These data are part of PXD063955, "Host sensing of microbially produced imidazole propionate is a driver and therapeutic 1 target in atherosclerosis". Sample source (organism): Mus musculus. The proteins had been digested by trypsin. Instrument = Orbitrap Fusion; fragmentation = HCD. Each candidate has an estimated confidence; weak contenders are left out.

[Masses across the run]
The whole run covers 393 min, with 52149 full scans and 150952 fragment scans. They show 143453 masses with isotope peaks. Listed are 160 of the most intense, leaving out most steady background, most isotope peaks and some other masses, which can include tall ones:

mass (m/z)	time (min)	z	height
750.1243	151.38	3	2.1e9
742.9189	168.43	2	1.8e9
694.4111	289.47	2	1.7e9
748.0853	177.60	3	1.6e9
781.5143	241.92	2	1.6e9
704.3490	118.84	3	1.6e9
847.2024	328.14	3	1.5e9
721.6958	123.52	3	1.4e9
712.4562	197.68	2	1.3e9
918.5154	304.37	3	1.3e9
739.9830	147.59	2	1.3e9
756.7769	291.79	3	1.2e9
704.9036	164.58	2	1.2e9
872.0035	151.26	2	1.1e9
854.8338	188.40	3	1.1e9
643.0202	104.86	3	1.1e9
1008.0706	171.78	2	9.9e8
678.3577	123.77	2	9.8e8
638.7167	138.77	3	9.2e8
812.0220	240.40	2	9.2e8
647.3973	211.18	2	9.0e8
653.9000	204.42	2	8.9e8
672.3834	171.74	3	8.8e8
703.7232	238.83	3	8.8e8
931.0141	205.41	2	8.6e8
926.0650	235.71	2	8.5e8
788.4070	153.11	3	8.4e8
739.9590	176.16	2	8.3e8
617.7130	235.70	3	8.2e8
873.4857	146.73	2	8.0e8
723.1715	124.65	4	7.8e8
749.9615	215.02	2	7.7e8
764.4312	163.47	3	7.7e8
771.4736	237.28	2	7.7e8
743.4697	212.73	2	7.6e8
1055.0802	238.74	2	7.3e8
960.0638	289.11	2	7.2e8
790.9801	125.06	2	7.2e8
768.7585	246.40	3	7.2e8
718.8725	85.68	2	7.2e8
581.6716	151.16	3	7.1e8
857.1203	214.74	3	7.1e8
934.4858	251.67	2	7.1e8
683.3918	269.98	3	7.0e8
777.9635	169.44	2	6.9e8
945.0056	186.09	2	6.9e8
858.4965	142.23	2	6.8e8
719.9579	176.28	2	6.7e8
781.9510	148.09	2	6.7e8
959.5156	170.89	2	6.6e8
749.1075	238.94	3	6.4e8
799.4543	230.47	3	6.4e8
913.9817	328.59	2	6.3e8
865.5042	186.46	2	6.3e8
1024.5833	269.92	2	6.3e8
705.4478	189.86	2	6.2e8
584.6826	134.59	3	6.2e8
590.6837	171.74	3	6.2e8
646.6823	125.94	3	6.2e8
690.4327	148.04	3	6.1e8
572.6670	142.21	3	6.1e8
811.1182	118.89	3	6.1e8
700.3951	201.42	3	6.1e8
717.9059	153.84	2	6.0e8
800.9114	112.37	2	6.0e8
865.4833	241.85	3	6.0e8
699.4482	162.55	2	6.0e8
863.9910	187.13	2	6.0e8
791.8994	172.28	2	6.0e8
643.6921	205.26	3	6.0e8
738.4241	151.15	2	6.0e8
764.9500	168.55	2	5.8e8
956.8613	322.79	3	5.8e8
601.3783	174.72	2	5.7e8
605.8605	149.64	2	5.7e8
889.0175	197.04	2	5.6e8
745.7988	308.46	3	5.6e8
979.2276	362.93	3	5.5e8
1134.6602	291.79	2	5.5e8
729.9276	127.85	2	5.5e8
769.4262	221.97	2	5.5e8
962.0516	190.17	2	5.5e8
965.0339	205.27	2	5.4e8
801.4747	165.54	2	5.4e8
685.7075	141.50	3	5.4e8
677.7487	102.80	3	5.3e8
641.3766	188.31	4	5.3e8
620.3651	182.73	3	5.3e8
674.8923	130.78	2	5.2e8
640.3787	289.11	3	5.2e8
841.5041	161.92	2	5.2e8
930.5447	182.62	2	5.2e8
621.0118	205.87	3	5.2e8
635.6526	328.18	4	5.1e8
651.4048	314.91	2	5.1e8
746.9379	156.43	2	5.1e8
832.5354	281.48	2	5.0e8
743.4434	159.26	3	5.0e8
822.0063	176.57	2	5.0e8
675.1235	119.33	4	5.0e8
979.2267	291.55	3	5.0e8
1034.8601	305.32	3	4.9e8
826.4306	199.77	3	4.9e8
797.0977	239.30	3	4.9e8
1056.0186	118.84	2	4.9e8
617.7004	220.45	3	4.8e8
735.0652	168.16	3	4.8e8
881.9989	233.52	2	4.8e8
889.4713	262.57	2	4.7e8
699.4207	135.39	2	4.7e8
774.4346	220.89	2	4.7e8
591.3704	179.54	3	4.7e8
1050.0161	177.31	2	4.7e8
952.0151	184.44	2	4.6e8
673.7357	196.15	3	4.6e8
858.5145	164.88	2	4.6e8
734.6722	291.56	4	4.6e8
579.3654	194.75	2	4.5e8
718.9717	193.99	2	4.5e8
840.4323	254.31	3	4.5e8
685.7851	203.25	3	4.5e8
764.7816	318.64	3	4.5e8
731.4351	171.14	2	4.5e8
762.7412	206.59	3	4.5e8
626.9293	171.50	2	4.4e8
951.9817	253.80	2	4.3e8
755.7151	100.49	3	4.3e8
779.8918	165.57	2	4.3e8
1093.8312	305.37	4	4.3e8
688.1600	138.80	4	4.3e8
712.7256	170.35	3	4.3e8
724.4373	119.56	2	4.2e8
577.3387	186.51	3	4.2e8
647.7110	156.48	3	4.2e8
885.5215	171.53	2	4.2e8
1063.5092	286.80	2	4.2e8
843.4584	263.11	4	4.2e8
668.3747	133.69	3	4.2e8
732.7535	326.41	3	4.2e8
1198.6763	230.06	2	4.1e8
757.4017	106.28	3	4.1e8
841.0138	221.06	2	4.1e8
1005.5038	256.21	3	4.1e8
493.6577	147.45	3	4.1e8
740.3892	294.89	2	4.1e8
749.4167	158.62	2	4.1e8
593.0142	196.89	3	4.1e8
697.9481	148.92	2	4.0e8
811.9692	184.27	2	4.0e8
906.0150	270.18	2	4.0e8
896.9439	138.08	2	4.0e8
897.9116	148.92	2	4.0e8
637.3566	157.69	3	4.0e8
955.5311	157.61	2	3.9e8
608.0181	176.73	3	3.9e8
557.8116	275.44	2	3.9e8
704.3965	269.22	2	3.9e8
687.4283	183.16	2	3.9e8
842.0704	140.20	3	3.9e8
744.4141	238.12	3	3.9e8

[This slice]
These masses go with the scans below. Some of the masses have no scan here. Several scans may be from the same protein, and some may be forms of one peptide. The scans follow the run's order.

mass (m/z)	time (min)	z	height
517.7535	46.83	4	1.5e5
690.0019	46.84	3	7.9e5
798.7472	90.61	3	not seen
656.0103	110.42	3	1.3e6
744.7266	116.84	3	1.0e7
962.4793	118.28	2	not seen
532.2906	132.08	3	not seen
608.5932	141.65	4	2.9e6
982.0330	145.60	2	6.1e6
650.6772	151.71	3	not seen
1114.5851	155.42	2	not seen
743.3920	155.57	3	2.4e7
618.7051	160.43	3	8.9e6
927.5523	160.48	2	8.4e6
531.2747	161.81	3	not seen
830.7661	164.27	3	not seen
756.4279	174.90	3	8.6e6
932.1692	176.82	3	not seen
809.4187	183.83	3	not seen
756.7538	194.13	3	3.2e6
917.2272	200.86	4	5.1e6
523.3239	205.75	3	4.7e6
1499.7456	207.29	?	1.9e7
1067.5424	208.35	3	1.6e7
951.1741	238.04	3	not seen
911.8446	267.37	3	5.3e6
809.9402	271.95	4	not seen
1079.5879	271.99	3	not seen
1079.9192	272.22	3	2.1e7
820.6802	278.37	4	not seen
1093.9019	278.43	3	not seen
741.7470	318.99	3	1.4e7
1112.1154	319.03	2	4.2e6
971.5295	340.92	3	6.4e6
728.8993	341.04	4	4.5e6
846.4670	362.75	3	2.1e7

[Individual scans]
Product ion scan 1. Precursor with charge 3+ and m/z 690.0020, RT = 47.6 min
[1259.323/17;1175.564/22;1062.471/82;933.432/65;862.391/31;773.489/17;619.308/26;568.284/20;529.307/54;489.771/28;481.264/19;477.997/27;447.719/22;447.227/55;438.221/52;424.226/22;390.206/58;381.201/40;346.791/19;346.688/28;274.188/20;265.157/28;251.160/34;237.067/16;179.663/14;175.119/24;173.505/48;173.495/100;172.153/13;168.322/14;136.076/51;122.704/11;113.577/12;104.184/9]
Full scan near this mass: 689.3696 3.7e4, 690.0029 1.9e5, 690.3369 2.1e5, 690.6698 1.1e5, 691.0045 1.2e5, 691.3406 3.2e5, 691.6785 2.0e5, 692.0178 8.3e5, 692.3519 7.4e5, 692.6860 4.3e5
Best match: [TMTpro]-SHYSNIEANESEEVR [very high, 99%]
Marked peaks: 1062.47 [y9+], 933.43 [y8+], 390.21 [b4++], 447.23 [b5++], 529.31 [b2+], 438.22 [b5-H2O++], 136.08 [Y immonium], 381.20 [b4-H2O++], 862.39 [y7+], 346.69 [b3++], 265.16 [b2++], 619.31 [y5+], 175.12 [y1+], 1175.56 [y10+], 568.28 [b7++], 274.19 [y2+]

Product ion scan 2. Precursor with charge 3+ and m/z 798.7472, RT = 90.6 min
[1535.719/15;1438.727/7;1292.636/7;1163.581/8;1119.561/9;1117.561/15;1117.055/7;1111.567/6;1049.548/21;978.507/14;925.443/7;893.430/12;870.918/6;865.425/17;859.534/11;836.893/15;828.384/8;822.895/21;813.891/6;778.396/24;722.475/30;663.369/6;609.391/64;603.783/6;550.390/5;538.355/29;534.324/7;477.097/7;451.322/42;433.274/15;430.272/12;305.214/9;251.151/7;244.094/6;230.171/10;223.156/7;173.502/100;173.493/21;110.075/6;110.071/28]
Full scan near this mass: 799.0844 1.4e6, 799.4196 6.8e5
Best match: [TMTpro]-QTEDSLANEQDHLASK[TMTpro] [high, 90%]
Marked peaks: 609.39 [y3+], 451.32 [y1+], 722.48 [y4+], 538.36 [y2+], 110.07 [H immonium], 778.40 [b4+], 1049.55 [b7+], 865.43 [b5+], 836.89 [b12++], 1535.72 [b11+], 433.27 [b1+], 978.51 [b6+], 430.27 [y5++], 893.43 [b13++], 859.53 [y5+], 305.21 [tag ion], 1163.58 [b8+], 828.38 [b12-NH3++], 534.32 [b2+], 251.15 [internal HL], 1292.64 [b9+], 223.16 [internal HL-CO], 244.09 [internal NE], 663.37 [b3+]

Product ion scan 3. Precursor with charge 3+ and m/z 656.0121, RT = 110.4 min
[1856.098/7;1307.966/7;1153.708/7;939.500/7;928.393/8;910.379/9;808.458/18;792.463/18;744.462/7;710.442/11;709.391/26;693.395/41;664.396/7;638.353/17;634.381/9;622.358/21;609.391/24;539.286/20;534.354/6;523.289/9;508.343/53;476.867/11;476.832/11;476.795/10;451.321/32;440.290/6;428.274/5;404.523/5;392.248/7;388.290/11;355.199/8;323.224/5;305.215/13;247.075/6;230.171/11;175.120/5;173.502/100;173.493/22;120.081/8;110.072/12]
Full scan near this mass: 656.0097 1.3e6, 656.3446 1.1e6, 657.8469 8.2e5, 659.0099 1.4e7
Best match: [TMTpro]-SM[Oxidation]VAVMDSDTTGK[TMTpro] [high, 85%] / [TMTpro]-SMVAVM[Oxidation]DSDTTGK[TMTpro] [very low, 10%]
The peaks do not settle the modification site.
Marked peaks (best match): 508.34 [y2+], 451.32 [y1+], 709.39 [b4+], 609.39 [y3+], 539.29 [b2+], 808.46 [b5+], 638.35 [b3+], 305.22 [tag ion], 710.44 [y4+], 392.25 [b1+], 939.50 [b6+], 744.46 [b5-CH4SO+]

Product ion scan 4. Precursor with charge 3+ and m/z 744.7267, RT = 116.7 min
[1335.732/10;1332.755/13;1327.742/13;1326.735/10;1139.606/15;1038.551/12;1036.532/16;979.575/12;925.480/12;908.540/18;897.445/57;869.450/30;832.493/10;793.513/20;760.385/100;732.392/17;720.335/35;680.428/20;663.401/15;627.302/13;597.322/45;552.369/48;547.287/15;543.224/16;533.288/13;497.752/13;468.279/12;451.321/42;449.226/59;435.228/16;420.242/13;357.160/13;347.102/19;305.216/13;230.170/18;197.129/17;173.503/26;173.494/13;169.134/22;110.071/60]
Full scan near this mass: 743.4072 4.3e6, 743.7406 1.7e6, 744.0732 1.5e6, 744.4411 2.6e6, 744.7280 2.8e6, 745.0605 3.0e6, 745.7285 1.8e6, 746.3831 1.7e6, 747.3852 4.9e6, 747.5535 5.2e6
Best match: [TMTpro]-YEYHPVC[Carbamidomethyl]ADLQTK[TMTpro] [very high, 99%]
Marked peaks: 760.39 [b3+], 110.07 [H immonium], 449.23 [b4++], 897.45 [b4+], 552.37 [y2+], 597.32 [b2+], 451.32 [y1+], 720.34 [b9++], 869.45 [a4+], 169.13 [internal PV-CO], 680.43 [y3+], 793.51 [y4+], 347.10 [internal C[Carbamidomethyl]AD], 908.54 [y5+], 732.39 [a3+], 197.13 [internal PV], 543.22 [internal PVC[Carbamidomethyl]AD], 547.29 [b6++], 1139.61 [y7+], 663.40 [y3-NH3+], 497.75 [b5++], 357.16 [internal PVC[Carbamidomethyl]], 305.22 [tag ion], 627.30 [b7++], 468.28 [b1+], 979.58 [y6+], 1335.73 [y9+]

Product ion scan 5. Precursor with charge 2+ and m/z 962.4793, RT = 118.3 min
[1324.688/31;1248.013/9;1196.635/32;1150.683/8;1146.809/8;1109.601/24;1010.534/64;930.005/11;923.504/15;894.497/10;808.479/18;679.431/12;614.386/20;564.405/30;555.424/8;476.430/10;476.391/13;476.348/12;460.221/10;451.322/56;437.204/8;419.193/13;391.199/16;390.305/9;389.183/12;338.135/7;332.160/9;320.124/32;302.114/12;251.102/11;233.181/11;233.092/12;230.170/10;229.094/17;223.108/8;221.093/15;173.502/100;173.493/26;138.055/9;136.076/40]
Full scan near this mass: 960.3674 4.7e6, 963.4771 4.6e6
Best match: YSSVYGASVSDEDLK[TMTpro] [very high, 99%]
Marked peaks: 1010.53 [y6+], 451.32 [y1+], 136.08 [Y immonium], 320.12 [b3-H2O+], 1196.64 [y8+], 1324.69 [y10+], 564.41 [y2+], 1109.60 [y7+], 808.48 [y4+], 391.20 [internal VYGA], 923.50 [y5+], 221.09 [internal YG], 419.19 [b4-H2O+], 233.09 [b2-H2O+], 679.43 [y3+], 251.10 [b2+], 437.20 [b4+], 223.11 [a2+], 338.14 [b3+]

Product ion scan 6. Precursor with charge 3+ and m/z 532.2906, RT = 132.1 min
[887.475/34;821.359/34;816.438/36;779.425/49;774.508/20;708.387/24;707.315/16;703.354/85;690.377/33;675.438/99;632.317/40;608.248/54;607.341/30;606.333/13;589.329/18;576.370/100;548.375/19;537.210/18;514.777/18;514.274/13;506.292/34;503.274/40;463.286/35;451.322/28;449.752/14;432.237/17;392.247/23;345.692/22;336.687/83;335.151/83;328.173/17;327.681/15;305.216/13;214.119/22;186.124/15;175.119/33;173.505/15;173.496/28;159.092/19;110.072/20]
Best match: [TMTpro]-ASLVVNVASDC[Carbamidomethyl]R [very high, 98%]
Marked peaks: 576.37 [b3+], 675.44 [b4+], 335.15 [y2+], 608.25 [y5+], 463.29 [b2+], 821.36 [y7+], 175.12 [y1+], 774.51 [b5+], 548.38 [a3+], 537.21 [y4+], 707.32 [y6+], 305.22 [tag ion]

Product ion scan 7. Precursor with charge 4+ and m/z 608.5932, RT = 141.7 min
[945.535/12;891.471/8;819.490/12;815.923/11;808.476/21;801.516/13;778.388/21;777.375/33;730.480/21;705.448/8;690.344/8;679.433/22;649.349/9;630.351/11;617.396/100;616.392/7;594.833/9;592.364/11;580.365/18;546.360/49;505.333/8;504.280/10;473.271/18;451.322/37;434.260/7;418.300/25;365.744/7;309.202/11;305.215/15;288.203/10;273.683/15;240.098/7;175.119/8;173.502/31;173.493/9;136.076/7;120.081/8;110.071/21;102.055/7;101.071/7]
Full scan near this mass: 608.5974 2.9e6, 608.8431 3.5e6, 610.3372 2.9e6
Best match: [TMTpro]-LQALANEQAATAHEVEK[TMTpro] [very high, 99%]
Marked peaks: 617.40 [b3+], 546.36 [b2+], 451.32 [y1+], 418.30 [b1+], 679.43 [y3+], 730.48 [b4+], 808.48 [y4+], 110.07 [H immonium], 473.27 [y5++], 580.37 [y2+], 305.22 [tag ion], 801.52 [b5+], 945.54 [y5+], 630.35 [y9++], 815.92 [y12++], 594.83 [y8++], 101.07 [Q immonium], 102.06 [E immonium]

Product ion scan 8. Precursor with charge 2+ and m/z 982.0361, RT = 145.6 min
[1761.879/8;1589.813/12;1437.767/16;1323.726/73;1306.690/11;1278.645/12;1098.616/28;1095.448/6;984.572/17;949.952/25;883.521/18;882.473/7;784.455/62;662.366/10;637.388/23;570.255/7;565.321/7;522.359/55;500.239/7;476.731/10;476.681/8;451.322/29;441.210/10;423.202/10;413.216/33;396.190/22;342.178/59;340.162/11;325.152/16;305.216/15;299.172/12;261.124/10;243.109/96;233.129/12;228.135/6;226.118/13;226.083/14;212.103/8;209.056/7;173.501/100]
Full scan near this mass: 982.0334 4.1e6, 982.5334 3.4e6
Best match: NQVALNPQNTVFDAK[TMTpro] [very high, 99%]
Marked peaks: 243.11 [b2+], 1323.73 [y9+], 784.46 [y4+], 342.18 [b3+], 522.36 [y2+], 413.22 [b4+], 451.32 [y1+], 1098.62 [y7+], 637.39 [y3+], 396.19 [b4-NH3+], 883.52 [y5+], 984.57 [y6+], 1437.77 [y10+], 325.15 [b3-NH3+], 305.22 [tag ion], 226.08 [b2-NH3+], 226.12 [internal PQ], 299.17 [internal QVA], 340.16 [internal NPQ], 1306.69 [y9-NH3+], 441.21 [internal PQNT], 662.37 [y9++], 212.10 [internal NP], 228.14 [internal QV]

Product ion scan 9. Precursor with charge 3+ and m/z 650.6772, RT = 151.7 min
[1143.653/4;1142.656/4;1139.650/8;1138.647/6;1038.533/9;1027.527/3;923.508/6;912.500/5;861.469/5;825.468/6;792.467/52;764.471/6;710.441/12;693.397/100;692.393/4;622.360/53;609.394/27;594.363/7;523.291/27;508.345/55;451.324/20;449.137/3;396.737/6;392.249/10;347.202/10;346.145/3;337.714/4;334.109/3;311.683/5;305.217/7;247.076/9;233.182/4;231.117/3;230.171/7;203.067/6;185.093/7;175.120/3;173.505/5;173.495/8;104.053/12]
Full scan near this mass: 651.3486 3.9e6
Against scan 3, the neutral mass is about 16.00 Da lighter. Recurring here: that scan's b1+, y1+, y2+, y3+ and y4+. Moved by the same mass: scan 3's b2+ to 523.29, b3+ to 622.36, b4+ to 693.40, b5+ to 792.47, b6+ to 923.51.
Best match: [TMTpro]-SMVAVMDSDTTGK[TMTpro] [very high, 99%]
Marked peaks: 693.40 [b4+], 508.35 [y2+], 622.36 [b3+], 792.47 [b5+], 523.29 [b2+], 609.39 [y3+], 451.32 [y1+], 710.44 [y4+], 104.05 [M immonium], 392.25 [b1+], 1038.53 [b7+], 247.08 [internal MD], 594.36 [a3+], 305.22 [tag ion], 203.07 [internal DS], 923.51 [b6+], 825.47 [y5+], 764.47 [a5+], 912.50 [y6+], 1027.53 [y7+], 231.12 [internal MV], 449.14 [internal MDSD], 334.11 [internal MDS], 346.15 [internal VMD]

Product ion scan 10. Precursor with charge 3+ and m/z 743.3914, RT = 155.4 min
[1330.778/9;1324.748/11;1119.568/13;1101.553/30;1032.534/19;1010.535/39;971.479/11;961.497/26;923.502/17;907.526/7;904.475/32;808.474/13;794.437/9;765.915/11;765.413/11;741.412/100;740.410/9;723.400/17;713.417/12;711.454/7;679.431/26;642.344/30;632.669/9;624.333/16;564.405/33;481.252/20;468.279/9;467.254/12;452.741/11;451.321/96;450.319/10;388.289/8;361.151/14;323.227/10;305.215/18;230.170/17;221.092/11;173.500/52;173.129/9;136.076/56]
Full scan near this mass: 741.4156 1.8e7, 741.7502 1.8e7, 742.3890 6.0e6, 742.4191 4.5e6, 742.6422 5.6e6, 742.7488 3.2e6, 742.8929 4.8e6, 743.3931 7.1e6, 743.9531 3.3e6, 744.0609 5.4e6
Compared with scan 5, this peptide measures about 304.21 Da heavier. The peaks in common include scan 5's y1+, y2+, y3+, y4+, y5+ and y6+. Shifted by that mass: scan 5's b3+ to 642.34, b4+ to 741.41.
Best match: [TMTpro]-YSSVYGASVSDEDLK[TMTpro] [very high, 99%]
Marked peaks: 741.41 [b4+], 451.32 [y1+], 136.08 [Y immonium], 1010.54 [y6+], 564.41 [y2+], 904.48 [b5+], 642.34 [b3+], 1101.55 [b8-H2O+], 961.50 [b6+], 679.43 [y3+], 1032.53 [b7+], 305.22 [tag ion], 923.50 [y5+], 723.40 [b4-H2O+], 624.33 [b3-H2O+], 1119.57 [b8+], 808.47 [y4+], 713.42 [a4+], 221.09 [internal YG], 468.28 [b1+]

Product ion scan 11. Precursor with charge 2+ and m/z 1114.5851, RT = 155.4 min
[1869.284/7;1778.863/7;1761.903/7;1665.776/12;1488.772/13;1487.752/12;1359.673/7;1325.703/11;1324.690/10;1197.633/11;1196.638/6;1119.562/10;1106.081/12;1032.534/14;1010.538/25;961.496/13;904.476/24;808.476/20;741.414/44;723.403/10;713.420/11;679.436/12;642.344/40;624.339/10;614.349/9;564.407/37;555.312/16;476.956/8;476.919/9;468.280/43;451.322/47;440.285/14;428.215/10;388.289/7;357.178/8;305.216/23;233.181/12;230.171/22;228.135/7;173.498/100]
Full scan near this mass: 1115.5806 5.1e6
Same neutral mass as scan 10, in a different charge state and at about the same time. Shared peaks include that scan's b6+, b7+, b8+, y1+, y2+, y3+, y4+ and y6+.
Best match: [TMTpro]-YSSVYGASVSDEDLK[TMTpro] [very high, 99%]
Marked peaks: 451.32 [y1+], 741.41 [b4+], 468.28 [b1+], 642.34 [b3+], 564.41 [y2+], 1010.54 [y6+], 904.48 [b5+], 305.22 [tag ion], 808.48 [y4+], 555.31 [b2+], 1032.53 [b7+], 440.29 [a1+], 961.50 [b6+], 679.44 [y3+], 1106.08 [parent-NH3++], 1487.75 [y11+], 713.42 [a4+], 1325.70 [y10+ isotope], 1119.56 [b8+], 1324.69 [y10+], 723.40 [b4-H2O+], 624.34 [b3-H2O+], 614.35 [a3+], 1196.64 [y8+]

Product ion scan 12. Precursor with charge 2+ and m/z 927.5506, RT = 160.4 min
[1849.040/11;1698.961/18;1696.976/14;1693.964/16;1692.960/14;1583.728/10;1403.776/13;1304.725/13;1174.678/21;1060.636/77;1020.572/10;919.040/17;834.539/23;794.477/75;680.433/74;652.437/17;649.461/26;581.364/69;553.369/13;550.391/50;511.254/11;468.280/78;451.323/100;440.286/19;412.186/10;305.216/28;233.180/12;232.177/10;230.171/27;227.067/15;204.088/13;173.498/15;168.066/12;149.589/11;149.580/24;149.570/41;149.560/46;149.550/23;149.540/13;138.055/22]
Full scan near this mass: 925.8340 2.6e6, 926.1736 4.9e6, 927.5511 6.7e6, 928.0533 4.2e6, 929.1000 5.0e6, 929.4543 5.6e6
Best match: [TMTpro]-YLVNPEGQVVK[TMTpro] [very high, 99%]
Marked peaks: 451.32 [y1+], 468.28 [b1+], 1060.64 [y7+], 794.48 [b4+], 680.43 [b3+], 581.36 [b2+], 550.39 [y2+], 305.22 [tag ion], 649.46 [y3+], 834.54 [y5+], 1174.68 [y8+], 440.29 [a1+], 919.04 [parent-NH3++], 652.44 [a3+], 1304.73 [b9+], 553.37 [a2+], 511.25 [internal PEGQV], 1020.57 [b6+], 412.19 [internal PEGQ]

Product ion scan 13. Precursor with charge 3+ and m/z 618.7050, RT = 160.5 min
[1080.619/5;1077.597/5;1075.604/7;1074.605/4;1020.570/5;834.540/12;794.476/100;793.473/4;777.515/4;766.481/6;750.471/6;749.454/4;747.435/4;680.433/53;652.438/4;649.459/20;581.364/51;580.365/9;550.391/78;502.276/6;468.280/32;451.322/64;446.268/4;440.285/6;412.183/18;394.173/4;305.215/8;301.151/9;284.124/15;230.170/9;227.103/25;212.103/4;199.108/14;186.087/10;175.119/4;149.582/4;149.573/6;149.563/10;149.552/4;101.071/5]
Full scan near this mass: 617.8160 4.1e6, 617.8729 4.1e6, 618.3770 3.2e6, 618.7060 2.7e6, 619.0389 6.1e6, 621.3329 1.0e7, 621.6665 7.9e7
The same neutral mass as scan 12, at another charge and at about the same time. The peaks in common include scan 12's b2+, b3+, b4+, b6+, y1+, y2+, y3+ and y5+.
Best match: [TMTpro]-YLVNPEGQVVK[TMTpro] [very high, 99%]
Marked peaks: 794.48 [b4+], 550.39 [y2+], 451.32 [y1+], 680.43 [b3+], 581.36 [b2+], 468.28 [b1+], 227.10 [internal PE], 649.46 [y3+], 412.18 [internal PEGQ], 284.12 [internal PEG], 199.11 [internal PE-CO], 834.54 [y5+], 186.09 [internal GQ], 305.22 [tag ion], 440.29 [a1+], 766.48 [a4+], 1020.57 [b6+], 1077.60 [b7+], 101.07 [Q immonium], 777.52 [y4+], 652.44 [a3+], 212.10 [internal NP]

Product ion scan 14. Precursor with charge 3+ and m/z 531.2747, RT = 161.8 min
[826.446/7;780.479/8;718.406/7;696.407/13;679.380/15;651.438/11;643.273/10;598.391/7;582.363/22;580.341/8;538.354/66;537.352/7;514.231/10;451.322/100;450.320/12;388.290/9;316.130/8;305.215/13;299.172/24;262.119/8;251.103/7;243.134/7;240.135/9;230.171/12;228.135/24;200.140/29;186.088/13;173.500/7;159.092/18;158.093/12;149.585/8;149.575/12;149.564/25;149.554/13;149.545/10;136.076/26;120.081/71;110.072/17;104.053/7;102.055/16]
Best match: NALESYAFNMK[TMTpro] [very high, 99%]
Marked peaks: 451.32 [y1+], 120.08 [F immonium], 136.08 [Y immonium], 299.17 [b3+], 582.36 [y2+], 102.06 [E immonium], 679.38 [y3-NH3+], 186.09 [b2+], 696.41 [y3+], 305.22 [tag ion], 158.09 [a2+], 262.12 [internal FN], 251.10 [internal SY], 826.45 [y4-NH3+], 243.13 [internal LE], 104.05 [M immonium]

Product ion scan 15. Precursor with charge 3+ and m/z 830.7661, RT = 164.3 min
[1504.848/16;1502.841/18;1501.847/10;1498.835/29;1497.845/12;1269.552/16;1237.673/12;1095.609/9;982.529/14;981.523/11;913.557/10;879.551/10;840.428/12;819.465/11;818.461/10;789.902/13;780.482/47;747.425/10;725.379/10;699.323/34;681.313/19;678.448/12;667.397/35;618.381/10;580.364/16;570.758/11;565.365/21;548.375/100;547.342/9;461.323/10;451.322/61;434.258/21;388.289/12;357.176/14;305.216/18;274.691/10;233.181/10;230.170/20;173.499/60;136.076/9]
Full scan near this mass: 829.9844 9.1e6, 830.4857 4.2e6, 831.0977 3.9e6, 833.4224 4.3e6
Best match: HQQASFPSQEELQTVISEK[TMTpro] [high, 90%]
Marked peaks: 451.32 [y1+], 780.48 [y4+], 667.40 [y3+], 699.32 [b6+], 681.31 [b6-H2O+], 305.22 [tag ion], 580.36 [y2+], 1269.55 [b11+], 570.76 [b10++], 879.55 [y5+]

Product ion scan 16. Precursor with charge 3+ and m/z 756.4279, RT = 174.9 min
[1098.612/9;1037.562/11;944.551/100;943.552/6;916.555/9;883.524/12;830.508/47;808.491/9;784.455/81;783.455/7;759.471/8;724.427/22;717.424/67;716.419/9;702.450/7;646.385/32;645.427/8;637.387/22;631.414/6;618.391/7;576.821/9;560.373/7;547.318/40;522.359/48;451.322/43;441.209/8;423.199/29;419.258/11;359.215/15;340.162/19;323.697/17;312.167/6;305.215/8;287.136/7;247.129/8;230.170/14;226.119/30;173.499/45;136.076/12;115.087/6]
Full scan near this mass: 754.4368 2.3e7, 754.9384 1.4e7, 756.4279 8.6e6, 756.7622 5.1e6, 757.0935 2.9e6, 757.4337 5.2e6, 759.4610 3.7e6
Against scan 8, the neutral mass is about 304.20 Da heavier. Shared peaks include that scan's y1+, y2+, y3+, y4+, y5+ and y7+. Shifted by that mass: that scan's b2+ to 547.32, b3+ to 646.39, b4+ to 717.42.
Best match: [TMTpro]-NQVALNPQNTVFDAK[TMTpro] [very high, 99%]
Marked peaks: 944.55 [b6+], 784.46 [y4+], 717.42 [b4+], 522.36 [y2+], 830.51 [b5+], 451.32 [y1+], 547.32 [b2+], 646.39 [b3+], 226.12 [internal PQ], 637.39 [y3+], 340.16 [internal NPQ], 883.52 [y5+], 419.26 [b1+], 1098.61 [y7+], 916.56 [a6+], 305.22 [tag ion], 441.21 [internal PQNT], 618.39 [a3+]

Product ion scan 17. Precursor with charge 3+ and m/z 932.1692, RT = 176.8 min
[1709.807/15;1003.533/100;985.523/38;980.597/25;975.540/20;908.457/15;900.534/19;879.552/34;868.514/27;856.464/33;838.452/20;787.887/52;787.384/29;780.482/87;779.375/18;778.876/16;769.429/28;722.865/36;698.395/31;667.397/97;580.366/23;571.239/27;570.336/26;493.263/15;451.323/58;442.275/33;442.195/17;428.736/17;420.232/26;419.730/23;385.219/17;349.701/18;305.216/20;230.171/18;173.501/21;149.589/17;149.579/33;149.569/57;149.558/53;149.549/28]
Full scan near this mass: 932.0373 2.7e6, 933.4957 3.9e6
Relative to scan 15, this peptide measures about 304.21 Da heavier. Shared peaks include scan 15's y1+, y2+, y3+, y4+ and y5+. Moved by the same mass, divided by the ion's charge: scan 15's b6+ to 1003.53, b10++ to 722.87.
Best match: [TMTpro]-HQQASFPSQEELQTVISEK[TMTpro] [very high, 99%]
Marked peaks: 1003.53 [b6+], 667.40 [y3+], 780.48 [y4+], 451.32 [y1+], 787.89 [b11++ isotope], 985.52 [b6-H2O+], 722.87 [b10++], 879.55 [y5+], 856.46 [b5+], 442.28 [b1+], 698.40 [b3+], 787.38 [b11++], 769.43 [b4+], 571.24 [internal PSQEE], 570.34 [b2+], 980.60 [y6+], 419.73 [b5-H2O++], 580.37 [y2+], 975.54 [a6+], 838.45 [b5-H2O+], 305.22 [tag ion], 349.70 [b3++], 779.38 [b11-NH3++ isotope], 442.20 [internal PSQE], 428.74 [b5++], 385.22 [b4++], 778.88 [b11-NH3++], 493.26 [b6-H2O++]

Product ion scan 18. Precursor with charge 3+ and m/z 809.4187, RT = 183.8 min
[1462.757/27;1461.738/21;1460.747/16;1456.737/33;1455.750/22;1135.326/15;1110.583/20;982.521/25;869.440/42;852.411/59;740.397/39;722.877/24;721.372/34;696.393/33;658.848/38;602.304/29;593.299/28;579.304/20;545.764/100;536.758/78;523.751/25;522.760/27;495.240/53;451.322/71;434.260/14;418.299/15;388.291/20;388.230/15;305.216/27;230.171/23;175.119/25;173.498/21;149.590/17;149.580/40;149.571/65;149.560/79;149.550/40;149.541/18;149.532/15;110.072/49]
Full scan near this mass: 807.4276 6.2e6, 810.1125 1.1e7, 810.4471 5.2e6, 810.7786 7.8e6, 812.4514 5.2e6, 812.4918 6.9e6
Best match: [TMTpro]-EASEMHTLLQLEC[Carbamidomethyl]EK[TMTpro] [high, 90%]
Marked peaks: 545.76 [b7++], 536.76 [b7-H2O++], 451.32 [y1+], 852.41 [b5+], 495.24 [b6++], 110.07 [H immonium], 869.44 [y4+], 740.40 [y3+], 658.85 [b9++], 721.37 [b4+], 602.30 [b8++], 593.30 [b8-H2O++], 305.22 [tag ion], 982.52 [y5+], 722.88 [b10++], 1110.58 [y6+], 434.26 [b1+]

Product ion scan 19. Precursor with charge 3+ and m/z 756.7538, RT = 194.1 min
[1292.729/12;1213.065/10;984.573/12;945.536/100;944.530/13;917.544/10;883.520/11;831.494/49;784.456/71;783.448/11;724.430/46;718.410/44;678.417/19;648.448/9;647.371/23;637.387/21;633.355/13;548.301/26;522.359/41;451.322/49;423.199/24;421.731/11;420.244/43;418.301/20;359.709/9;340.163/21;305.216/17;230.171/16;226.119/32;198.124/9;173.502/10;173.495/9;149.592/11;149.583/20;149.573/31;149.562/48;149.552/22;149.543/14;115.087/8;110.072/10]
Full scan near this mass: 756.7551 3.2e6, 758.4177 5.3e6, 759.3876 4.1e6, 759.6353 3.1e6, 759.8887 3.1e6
Against scan 16, this peptide measures about 0.98 Da heavier. The peaks in common include that scan's y1+, y2+, y3+, y4+ and y5+. Moved by the same mass: scan 16's b1+ to 420.24, b2+ to 548.30, b3+ to 647.37, b4+ to 718.41, b5+ to 831.49.
Best match: [TMTpro]-N[Deamidated]QVALNPQNTVFDAK[TMTpro] [very high, 98%]
Marked peaks: 945.54 [b6+], 784.46 [y4+], 831.49 [b5+], 451.32 [y1+], 718.41 [b4+], 420.24 [b1+], 522.36 [y2+], 226.12 [internal PQ], 548.30 [b2+], 647.37 [b3+], 637.39 [y3+], 340.16 [internal NPQ], 305.22 [tag ion], 984.57 [y6+], 883.52 [y5+], 917.54 [a6+], 198.12 [internal PQ-CO]

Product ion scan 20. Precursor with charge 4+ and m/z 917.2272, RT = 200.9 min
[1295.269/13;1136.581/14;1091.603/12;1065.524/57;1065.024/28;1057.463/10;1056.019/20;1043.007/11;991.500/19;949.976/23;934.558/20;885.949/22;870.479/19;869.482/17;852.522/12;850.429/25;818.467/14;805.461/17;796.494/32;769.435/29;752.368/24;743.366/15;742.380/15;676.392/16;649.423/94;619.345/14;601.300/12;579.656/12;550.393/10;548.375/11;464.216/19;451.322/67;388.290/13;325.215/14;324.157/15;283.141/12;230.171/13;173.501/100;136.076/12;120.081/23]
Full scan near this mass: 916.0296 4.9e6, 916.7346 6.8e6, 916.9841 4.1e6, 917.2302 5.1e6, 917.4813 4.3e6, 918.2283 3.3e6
Best match: [TMTpro]-GTETSQVEHTEPVAQTEPPEGTFLFPTK[TMTpro] [high, 90%]
Marked peaks: 649.42 [y3+], 451.32 [y1+], 1065.52 [b17++ isotope], 796.49 [y4+], 769.44 [y11++], 1065.02 [b17++], 850.43 [b13++], 752.37 [b11++], 120.08 [F immonium], 949.98 [b15++], 885.95 [b14++], 1056.02 [b17-H2O++], 991.50 [b16-H2O++], 743.37 [b11-H2O++], 324.16 [internal EPP], 325.22 [y3++], 1136.58 [b8+]

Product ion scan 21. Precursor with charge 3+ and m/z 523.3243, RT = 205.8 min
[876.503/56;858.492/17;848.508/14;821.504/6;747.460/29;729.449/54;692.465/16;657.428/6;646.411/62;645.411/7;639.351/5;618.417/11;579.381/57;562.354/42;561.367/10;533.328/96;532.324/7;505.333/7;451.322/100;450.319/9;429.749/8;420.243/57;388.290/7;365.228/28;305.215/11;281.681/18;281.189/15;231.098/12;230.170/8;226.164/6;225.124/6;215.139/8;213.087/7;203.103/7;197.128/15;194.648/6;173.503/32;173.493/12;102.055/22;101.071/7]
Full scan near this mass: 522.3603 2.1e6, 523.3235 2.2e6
Best match: [TMTpro]-DLLTELQK[TMTpro] [very high, 99%]
Marked peaks: 451.32 [y1+], 533.33 [b2+], 646.41 [b3+], 420.24 [b1+], 579.38 [y2+], 876.50 [b5+], 729.45 [b4-H2O+], 562.35 [y2-NH3+], 747.46 [b4+], 102.06 [E immonium], 281.68 [y2-NH3++], 858.49 [b5-H2O+], 692.47 [y3+], 197.13 [internal LT-H2O], 848.51 [a5+], 231.10 [internal TE], 618.42 [a3+], 305.22 [tag ion], 561.37 [y2-H2O+], 215.14 [internal LT], 101.07 [Q immonium], 505.33 [a2+], 203.10 [internal TE-CO], 213.09 [internal TE-H2O], 226.16 [y1++], 821.50 [y4+]

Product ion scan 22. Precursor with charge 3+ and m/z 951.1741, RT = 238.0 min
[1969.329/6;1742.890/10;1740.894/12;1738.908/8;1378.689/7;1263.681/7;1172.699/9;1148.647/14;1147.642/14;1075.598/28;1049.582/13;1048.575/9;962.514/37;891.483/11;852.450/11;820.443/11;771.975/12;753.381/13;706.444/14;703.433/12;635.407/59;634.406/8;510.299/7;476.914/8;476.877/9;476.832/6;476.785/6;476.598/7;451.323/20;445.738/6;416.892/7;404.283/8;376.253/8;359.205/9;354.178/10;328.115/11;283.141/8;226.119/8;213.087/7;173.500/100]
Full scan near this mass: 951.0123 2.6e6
Best match: [TMTpro]-VGETEAALPDDFEPQGALAPSK[TMTpro] with an M+1 precursor [high, 90%]
Marked peaks: 635.41 [y3+], 962.51 [b7+], 1075.60 [b8+], 451.32 [y1+], 706.44 [y4+], 820.44 [b5+], 891.48 [b6+], 328.12 [internal PDD], 354.18 [internal PQGA], 1172.70 [y9+], 404.28 [b1+], 283.14 [internal PQG]

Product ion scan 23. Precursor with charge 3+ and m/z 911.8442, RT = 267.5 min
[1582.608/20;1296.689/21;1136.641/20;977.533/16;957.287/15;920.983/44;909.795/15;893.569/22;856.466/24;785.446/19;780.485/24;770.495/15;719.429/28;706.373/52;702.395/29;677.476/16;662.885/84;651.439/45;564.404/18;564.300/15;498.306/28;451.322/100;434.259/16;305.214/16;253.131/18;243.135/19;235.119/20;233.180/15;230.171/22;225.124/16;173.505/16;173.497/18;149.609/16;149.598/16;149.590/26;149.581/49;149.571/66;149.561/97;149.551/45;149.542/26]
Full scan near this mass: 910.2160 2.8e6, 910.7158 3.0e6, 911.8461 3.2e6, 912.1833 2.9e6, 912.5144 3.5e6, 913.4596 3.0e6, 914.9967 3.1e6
Best match: [TMTpro]-EK[TMTpro]EITDLC[Carbamidomethyl]NELESLK[TMTpro] [very high, 99%]
Marked peaks: 451.32 [y1+], 662.89 [b6++], 651.44 [y3+], 920.98 [b10++], 498.31 [b3++], 719.43 [b7++], 856.47 [b9++], 780.49 [y4+], 893.57 [y5+], 1296.69 [y8+], 1136.64 [y7+], 243.14 [internal EI], 564.40 [y2+], 434.26 [b1+], 225.12 [internal EI-H2O], 977.53 [b11++], 305.21 [tag ion]

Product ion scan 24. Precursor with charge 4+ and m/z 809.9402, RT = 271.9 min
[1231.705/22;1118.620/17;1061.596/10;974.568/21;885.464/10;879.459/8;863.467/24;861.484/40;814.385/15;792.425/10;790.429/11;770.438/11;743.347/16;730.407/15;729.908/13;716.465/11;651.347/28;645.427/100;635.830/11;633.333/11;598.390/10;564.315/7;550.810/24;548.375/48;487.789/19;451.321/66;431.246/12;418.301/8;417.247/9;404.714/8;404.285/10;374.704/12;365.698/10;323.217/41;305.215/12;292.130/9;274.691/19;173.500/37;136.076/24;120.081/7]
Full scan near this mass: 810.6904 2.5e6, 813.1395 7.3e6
Best match: [TMTpro]-VC[Carbamidomethyl]SPIISGLYQGAGAPGAGGFGAQAPPK[TMTpro] [high, 90%]
Marked peaks: 645.43 [y3+], 451.32 [y1+], 548.38 [y2+], 323.22 [y3++], 861.48 [b5+], 651.35 [b3+], 136.08 [Y immonium], 1231.71 [b9+], 974.57 [b6+], 274.69 [y2++], 1118.62 [b8+], 730.41 [y13++ isotope], 729.91 [y13++], 305.22 [tag ion], 716.47 [y4+], 633.33 [b3-H2O+], 1061.60 [b7+], 404.29 [b1+], 292.13 [internal YQ], 564.32 [b2+], 120.08 [F immonium]

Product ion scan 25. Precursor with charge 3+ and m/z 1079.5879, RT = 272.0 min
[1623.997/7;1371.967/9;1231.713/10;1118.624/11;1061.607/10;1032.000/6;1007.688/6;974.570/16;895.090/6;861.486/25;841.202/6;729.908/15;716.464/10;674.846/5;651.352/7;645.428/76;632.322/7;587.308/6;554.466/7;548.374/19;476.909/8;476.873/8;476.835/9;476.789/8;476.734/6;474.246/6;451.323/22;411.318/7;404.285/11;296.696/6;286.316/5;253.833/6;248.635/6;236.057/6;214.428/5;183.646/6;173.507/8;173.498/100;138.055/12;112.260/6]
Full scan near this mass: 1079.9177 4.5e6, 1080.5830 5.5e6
Same neutral mass as scan 24, in a different charge state and at about the same time. The peaks in common include that scan's b7+, b8+, b9+, y1+, y2+, y3+, y4+ and y13++.
Best match: [TMTpro]-VC[Carbamidomethyl]SPIISGLYQGAGAPGAGGFGAQAPPK[TMTpro] [high, 90%]
Marked peaks: 645.43 [y3+], 861.49 [b5+], 451.32 [y1+], 548.37 [y2+], 974.57 [b6+], 729.91 [y13++], 1118.62 [b8+], 404.29 [b1+], 1231.71 [b9+], 716.46 [y4+], 1061.61 [b7+], 651.35 [b3+]

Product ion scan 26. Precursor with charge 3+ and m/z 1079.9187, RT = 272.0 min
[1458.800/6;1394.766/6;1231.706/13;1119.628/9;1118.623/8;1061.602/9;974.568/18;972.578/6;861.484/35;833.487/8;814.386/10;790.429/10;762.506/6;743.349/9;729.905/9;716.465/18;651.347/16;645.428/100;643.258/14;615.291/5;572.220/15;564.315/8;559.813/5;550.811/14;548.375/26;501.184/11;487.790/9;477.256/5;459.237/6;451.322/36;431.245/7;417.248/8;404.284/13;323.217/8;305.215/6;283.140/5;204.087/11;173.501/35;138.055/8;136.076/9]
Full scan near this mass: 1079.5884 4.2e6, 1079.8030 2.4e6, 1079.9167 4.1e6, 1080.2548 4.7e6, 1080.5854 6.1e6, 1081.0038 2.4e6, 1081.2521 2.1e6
Best match: [TMTpro]-VC[Carbamidomethyl]SPIISGLYQGAGAPGAGGFGAQAPPK[TMTpro] with an M+1 precursor [very high, 99%]
Marked peaks: 645.43 [y3+], 451.32 [y1+], 861.48 [b5+], 548.38 [y2+], 716.47 [y4+], 974.57 [b6+], 651.35 [b3+], 404.28 [b1+], 1231.71 [b9+], 1119.63 [b8+ isotope], 729.91 [y13++], 136.08 [Y immonium], 1061.60 [b7+], 564.32 [b2+], 833.49 [a5+], 323.22 [y3++], 1118.62 [b8+], 305.22 [tag ion], 972.58 [y7+], 1458.80 [y13+], 1394.77 [b10+], 283.14 [internal GAPG]

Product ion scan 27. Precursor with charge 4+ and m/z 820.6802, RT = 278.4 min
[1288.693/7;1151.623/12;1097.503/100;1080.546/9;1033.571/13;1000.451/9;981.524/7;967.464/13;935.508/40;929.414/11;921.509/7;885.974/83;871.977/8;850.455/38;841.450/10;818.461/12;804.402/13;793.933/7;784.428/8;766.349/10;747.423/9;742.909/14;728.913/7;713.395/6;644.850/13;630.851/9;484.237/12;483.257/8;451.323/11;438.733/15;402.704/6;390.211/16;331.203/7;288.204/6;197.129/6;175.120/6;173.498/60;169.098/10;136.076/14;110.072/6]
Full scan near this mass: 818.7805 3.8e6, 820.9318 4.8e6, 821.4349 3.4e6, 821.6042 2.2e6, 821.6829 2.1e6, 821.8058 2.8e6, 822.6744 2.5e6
Best match: [TMTpro]-EIAEAYLGHPVTNAVITVPAYFNDSQR [very high, 99%]
Marked peaks: 1097.50 [y9+], 885.97 [b14++], 935.51 [b15++], 850.46 [b13++], 390.21 [y3+], 742.91 [b11++], 136.08 [Y immonium], 644.85 [b9++], 1033.57 [b17-H2O++], 1151.62 [b8+], 818.46 [b5+], 929.41 [y7+], 766.35 [y6+], 841.45 [b13-H2O++], 169.10 [internal PA], 1000.45 [y8+], 747.42 [b4+], 784.43 [b12-H2O++], 483.26 [internal PVTNA], 1288.69 [b9+], 981.52 [b6+], 197.13 [internal PV], 110.07 [H immonium], 175.12 [y1+]

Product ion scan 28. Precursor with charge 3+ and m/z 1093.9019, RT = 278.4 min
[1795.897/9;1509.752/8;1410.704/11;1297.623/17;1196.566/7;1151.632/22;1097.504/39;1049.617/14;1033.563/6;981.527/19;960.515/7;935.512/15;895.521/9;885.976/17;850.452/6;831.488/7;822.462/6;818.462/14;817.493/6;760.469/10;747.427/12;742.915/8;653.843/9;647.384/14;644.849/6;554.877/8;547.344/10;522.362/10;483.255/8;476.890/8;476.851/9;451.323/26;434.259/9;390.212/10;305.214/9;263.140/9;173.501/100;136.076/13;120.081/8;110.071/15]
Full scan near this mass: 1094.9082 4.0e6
The same neutral mass as scan 27, at another charge and at about the same time. Shared peaks include that scan's b8+, b9++, b11++, b13++, b14++, b15++, y3+ and y9+.
Best match: [TMTpro]-EIAEAYLGHPVTNAVITVPAYFNDSQR [very high, 99%]
Marked peaks: 1097.50 [y9+], 1151.63 [b8+], 981.53 [b6+], 1297.62 [y11+], 885.98 [b14++], 110.07 [H immonium], 935.51 [b15++], 818.46 [b5+], 136.08 [Y immonium], 747.43 [b4+], 1410.70 [y12+], 547.34 [b2+], 390.21 [y3+], 434.26 [b1+], 1795.90 [y16+], 305.21 [tag ion], 742.92 [b11++], 120.08 [F immonium], 483.26 [internal PVTNA], 1196.57 [y10+], 1033.56 [b17-H2O++], 850.45 [b13++], 644.85 [b9++]

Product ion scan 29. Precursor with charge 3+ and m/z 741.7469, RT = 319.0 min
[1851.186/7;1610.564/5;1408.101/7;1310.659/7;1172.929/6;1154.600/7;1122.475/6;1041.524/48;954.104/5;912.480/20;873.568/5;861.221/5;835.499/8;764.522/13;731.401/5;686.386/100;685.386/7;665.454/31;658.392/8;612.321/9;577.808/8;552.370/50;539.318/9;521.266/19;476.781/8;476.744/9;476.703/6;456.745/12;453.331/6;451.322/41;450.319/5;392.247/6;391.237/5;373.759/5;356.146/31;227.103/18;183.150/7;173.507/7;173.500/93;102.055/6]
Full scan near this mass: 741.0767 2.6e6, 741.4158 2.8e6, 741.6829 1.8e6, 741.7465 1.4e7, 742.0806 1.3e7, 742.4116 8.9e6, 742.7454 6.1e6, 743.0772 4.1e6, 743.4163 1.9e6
Best match: [TMTpro]-SFFPEEISSMVLTK[TMTpro] [very high, 99%]
Marked peaks: 686.39 [b3+], 552.37 [y2+], 1041.52 [b6+], 451.32 [y1+], 665.45 [y3+], 356.15 [internal PEE], 912.48 [b5+], 227.10 [internal PE], 764.52 [y4+], 539.32 [b2+], 658.39 [a3+], 1154.60 [b7+], 1310.66 [b9-H2O+], 392.25 [b1+], 102.06 [E immonium], 373.76 [y4-H2O++]

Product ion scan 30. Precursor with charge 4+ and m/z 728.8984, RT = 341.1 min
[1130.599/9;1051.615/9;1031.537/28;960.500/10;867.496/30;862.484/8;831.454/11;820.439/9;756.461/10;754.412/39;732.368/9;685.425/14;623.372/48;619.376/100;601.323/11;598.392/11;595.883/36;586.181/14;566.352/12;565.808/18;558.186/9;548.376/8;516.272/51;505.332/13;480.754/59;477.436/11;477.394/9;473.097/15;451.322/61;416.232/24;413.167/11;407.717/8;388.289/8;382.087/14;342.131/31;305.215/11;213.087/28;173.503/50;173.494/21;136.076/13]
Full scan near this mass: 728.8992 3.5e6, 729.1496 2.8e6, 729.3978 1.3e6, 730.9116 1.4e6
Best match: [TMTpro]-SINPDEAVAYGAAVQAAILMGDK[TMTpro] [very high, 99%]
Marked peaks: 619.38 [b3+], 451.32 [y1+], 623.37 [y3+], 754.41 [y4+], 342.13 [internal PDE], 867.50 [y5+], 1031.54 [b7+], 213.09 [internal PD], 136.08 [Y immonium], 505.33 [b2+], 566.35 [y2+], 305.22 [tag ion], 413.17 [internal PDEA], 831.45 [b5+], 960.50 [b6+], 1130.60 [b8+], 1051.62 [y7+]

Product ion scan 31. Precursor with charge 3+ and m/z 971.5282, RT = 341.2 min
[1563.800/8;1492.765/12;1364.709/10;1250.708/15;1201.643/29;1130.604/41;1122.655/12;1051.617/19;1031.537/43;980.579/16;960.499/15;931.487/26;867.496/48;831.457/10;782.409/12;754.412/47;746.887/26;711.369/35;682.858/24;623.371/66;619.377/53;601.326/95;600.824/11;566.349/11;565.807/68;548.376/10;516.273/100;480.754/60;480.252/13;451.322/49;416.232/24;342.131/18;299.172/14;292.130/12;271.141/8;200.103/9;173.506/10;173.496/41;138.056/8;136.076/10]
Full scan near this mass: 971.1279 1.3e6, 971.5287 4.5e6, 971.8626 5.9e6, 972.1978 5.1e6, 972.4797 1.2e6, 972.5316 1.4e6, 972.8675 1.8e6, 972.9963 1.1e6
The same neutral mass as scan 30, at another charge and at about the same time. Shared peaks include that scan's b7+, b8+, y1+, y2+, y3+, y4+, y5+ and y7+.
Best match: [TMTpro]-SINPDEAVAYGAAVQAAILMGDK[TMTpro] [very high, 99%]
Marked peaks: 623.37 [y3+], 619.38 [b3+], 451.32 [y1+], 867.50 [y5+], 754.41 [y4+], 1031.54 [b7+], 1130.60 [b8+], 1201.64 [b9+], 1051.62 [y7+], 342.13 [internal PDE], 980.58 [y6+], 960.50 [b6+], 1250.71 [y9+], 299.17 [internal AVQ], 292.13 [internal AYG], 1492.77 [b12+], 1122.66 [y8+], 566.35 [y2+], 136.08 [Y immonium], 831.46 [b5+], 1364.71 [b10+], 200.10 [internal QA], 271.14 [internal QAA], 1563.80 [b13+]

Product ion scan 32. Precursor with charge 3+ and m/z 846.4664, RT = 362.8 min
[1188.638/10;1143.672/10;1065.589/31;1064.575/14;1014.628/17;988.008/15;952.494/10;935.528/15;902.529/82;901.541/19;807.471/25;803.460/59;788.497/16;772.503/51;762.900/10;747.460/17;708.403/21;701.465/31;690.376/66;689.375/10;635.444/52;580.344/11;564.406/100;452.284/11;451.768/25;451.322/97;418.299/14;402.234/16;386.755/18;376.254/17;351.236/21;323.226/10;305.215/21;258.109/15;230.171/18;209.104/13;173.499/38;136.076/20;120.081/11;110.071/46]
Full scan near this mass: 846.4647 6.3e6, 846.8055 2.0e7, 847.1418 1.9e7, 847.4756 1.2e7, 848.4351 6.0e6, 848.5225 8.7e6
Best match: [TMTpro]-FQQVQEQMEAEIAHLK[TMTpro] [high, 90%]
Marked peaks: 564.41 [y2+], 451.32 [y1+], 772.50 [y4+], 110.07 [H immonium], 701.47 [y3+], 807.47 [b4+], 305.22 [tag ion], 351.24 [y3++], 708.40 [b3+], 386.76 [y4++], 1014.63 [y6+], 258.11 [internal QE], 935.53 [b5+], 1064.58 [b6+], 209.10 [internal AH], 120.08 [F immonium], 580.34 [b2+], 452.28 [b1+]

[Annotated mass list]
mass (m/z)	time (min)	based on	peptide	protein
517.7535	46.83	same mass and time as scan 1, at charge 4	[TMTpro]-SHYSNIEANESEEVR	Capns1
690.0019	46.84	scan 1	[TMTpro]-SHYSNIEANESEEVR	Capns1
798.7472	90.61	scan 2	[TMTpro]-QTEDSLANEQDHLASK[TMTpro]	Ktn1
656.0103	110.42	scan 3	[TMTpro]-SM[Oxidation]VAVMDSDTTGK[TMTpro] (site uncertain)	Capns1
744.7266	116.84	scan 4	[TMTpro]-YEYHPVC[Carbamidomethyl]ADLQTK[TMTpro]	Chchd3
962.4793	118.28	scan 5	YSSVYGASVSDEDLK[TMTpro]	Chchd3
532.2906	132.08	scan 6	[TMTpro]-ASLVVNVASDC[Carbamidomethyl]R	Gpx8
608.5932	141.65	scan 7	[TMTpro]-LQALANEQAATAHEVEK[TMTpro]	a variant or close relative of Ktn1
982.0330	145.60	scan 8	NQVALNPQNTVFDAK[TMTpro]	Hspa1b (or a close relative)
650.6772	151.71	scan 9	[TMTpro]-SMVAVMDSDTTGK[TMTpro]	Capns1
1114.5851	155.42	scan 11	[TMTpro]-YSSVYGASVSDEDLK[TMTpro]	Chchd3
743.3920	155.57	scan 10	[TMTpro]-YSSVYGASVSDEDLK[TMTpro]	Chchd3
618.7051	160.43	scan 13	[TMTpro]-YLVNPEGQVVK[TMTpro]	Gpx8
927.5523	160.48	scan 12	[TMTpro]-YLVNPEGQVVK[TMTpro]	Gpx8
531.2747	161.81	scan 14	NALESYAFNMK[TMTpro]	Hspa1b (or a close relative)
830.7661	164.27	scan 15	HQQASFPSQEELQTVISEK[TMTpro]	Ktn1
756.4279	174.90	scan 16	[TMTpro]-NQVALNPQNTVFDAK[TMTpro]	Hspa1b (or a close relative)
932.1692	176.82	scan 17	[TMTpro]-HQQASFPSQEELQTVISEK[TMTpro]	Ktn1
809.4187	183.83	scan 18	[TMTpro]-EASEMHTLLQLEC[Carbamidomethyl]EK[TMTpro]	Ktn1
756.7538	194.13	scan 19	[TMTpro]-N[Deamidated]QVALNPQNTVFDAK[TMTpro]	Hspa1b (or a close relative)
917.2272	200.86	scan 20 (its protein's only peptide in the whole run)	[TMTpro]-GTETSQVEHTEPVAQTEPPEGTFLFPTK[TMTpro]	Polr1g (rests on one peptide)
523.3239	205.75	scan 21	[TMTpro]-DLLTELQK[TMTpro]	Ktn1
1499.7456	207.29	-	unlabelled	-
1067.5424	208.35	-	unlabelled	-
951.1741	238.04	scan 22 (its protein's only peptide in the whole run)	[TMTpro]-VGETEAALPDDFEPQGALAPSK[TMTpro] with an M+1 precursor	Polr1g (rests on one peptide)
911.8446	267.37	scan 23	[TMTpro]-EK[TMTpro]EITDLC[Carbamidomethyl]NELESLK[TMTpro]	Ktn1
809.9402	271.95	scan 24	[TMTpro]-VC[Carbamidomethyl]SPIISGLYQGAGAPGAGGFGAQAPPK[TMTpro]	Hspa1b
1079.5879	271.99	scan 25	[TMTpro]-VC[Carbamidomethyl]SPIISGLYQGAGAPGAGGFGAQAPPK[TMTpro]	Hspa1b
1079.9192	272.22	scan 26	[TMTpro]-VC[Carbamidomethyl]SPIISGLYQGAGAPGAGGFGAQAPPK[TMTpro] with an M+1 precursor	Hspa1b
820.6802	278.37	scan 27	[TMTpro]-EIAEAYLGHPVTNAVITVPAYFNDSQR	Hspa1b (or a close relative)
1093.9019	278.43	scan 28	[TMTpro]-EIAEAYLGHPVTNAVITVPAYFNDSQR	Hspa1b (or a close relative)
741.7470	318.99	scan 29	[TMTpro]-SFFPEEISSMVLTK[TMTpro]	Hspa1b (or a close relative)
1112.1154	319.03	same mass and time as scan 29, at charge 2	[TMTpro]-SFFPEEISSMVLTK[TMTpro]	Hspa1b (or a close relative)
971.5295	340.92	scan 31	[TMTpro]-SINPDEAVAYGAAVQAAILMGDK[TMTpro]	Hspa1b (or a close relative)
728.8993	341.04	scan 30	[TMTpro]-SINPDEAVAYGAAVQAAILMGDK[TMTpro]	Hspa1b (or a close relative)
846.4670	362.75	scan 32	[TMTpro]-FQQVQEQMEAEIAHLK[TMTpro]	Ktn1

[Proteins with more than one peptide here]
- Scans 1, 3 and 9: 2 peptides of Calpain small subunit 1 (Capns1, O88456). These scans cover residues 85-99 and 146-158 of its 268 residues.
- Scans 2, 7, 15, 17, 18, 21, 23 and 32: 7 peptides of Kinectin (Ktn1, Q61595) or of its close relatives.
- Scans 4, 5, 10 and 11: 2 peptides of MICOS complex subunit Mic19 (Chchd3, Q9CRB9). These scans cover residues 49-63 and 177-189 of its 227 residues.
- Scans 6, 12 and 13: 2 peptides of Probable glutathione peroxidase 8 (Gpx8, Q9D7B7). These scans cover residues 69-80 and 169-179 of its 209 residues.
- Scans 8, 14, 16, 19, 24, 25, 26, 27, 28, 29, 30 and 31: 6 peptides of Heat shock 70 kDa protein 1B (Hspa1b, P17879). These scans cover residues 57-71, 113-126, 129-155, 362-384, 540-550 and 602-629 of its 642 residues. 5 of the peptides could also come from a close relative.
- Scans 20 and 22: 2 peptides of DNA-directed RNA polymerase I subunit RPA34 (Polr1g, Q76KJ5). These scans cover residues 251-278 and 370-391 of its 399 residues.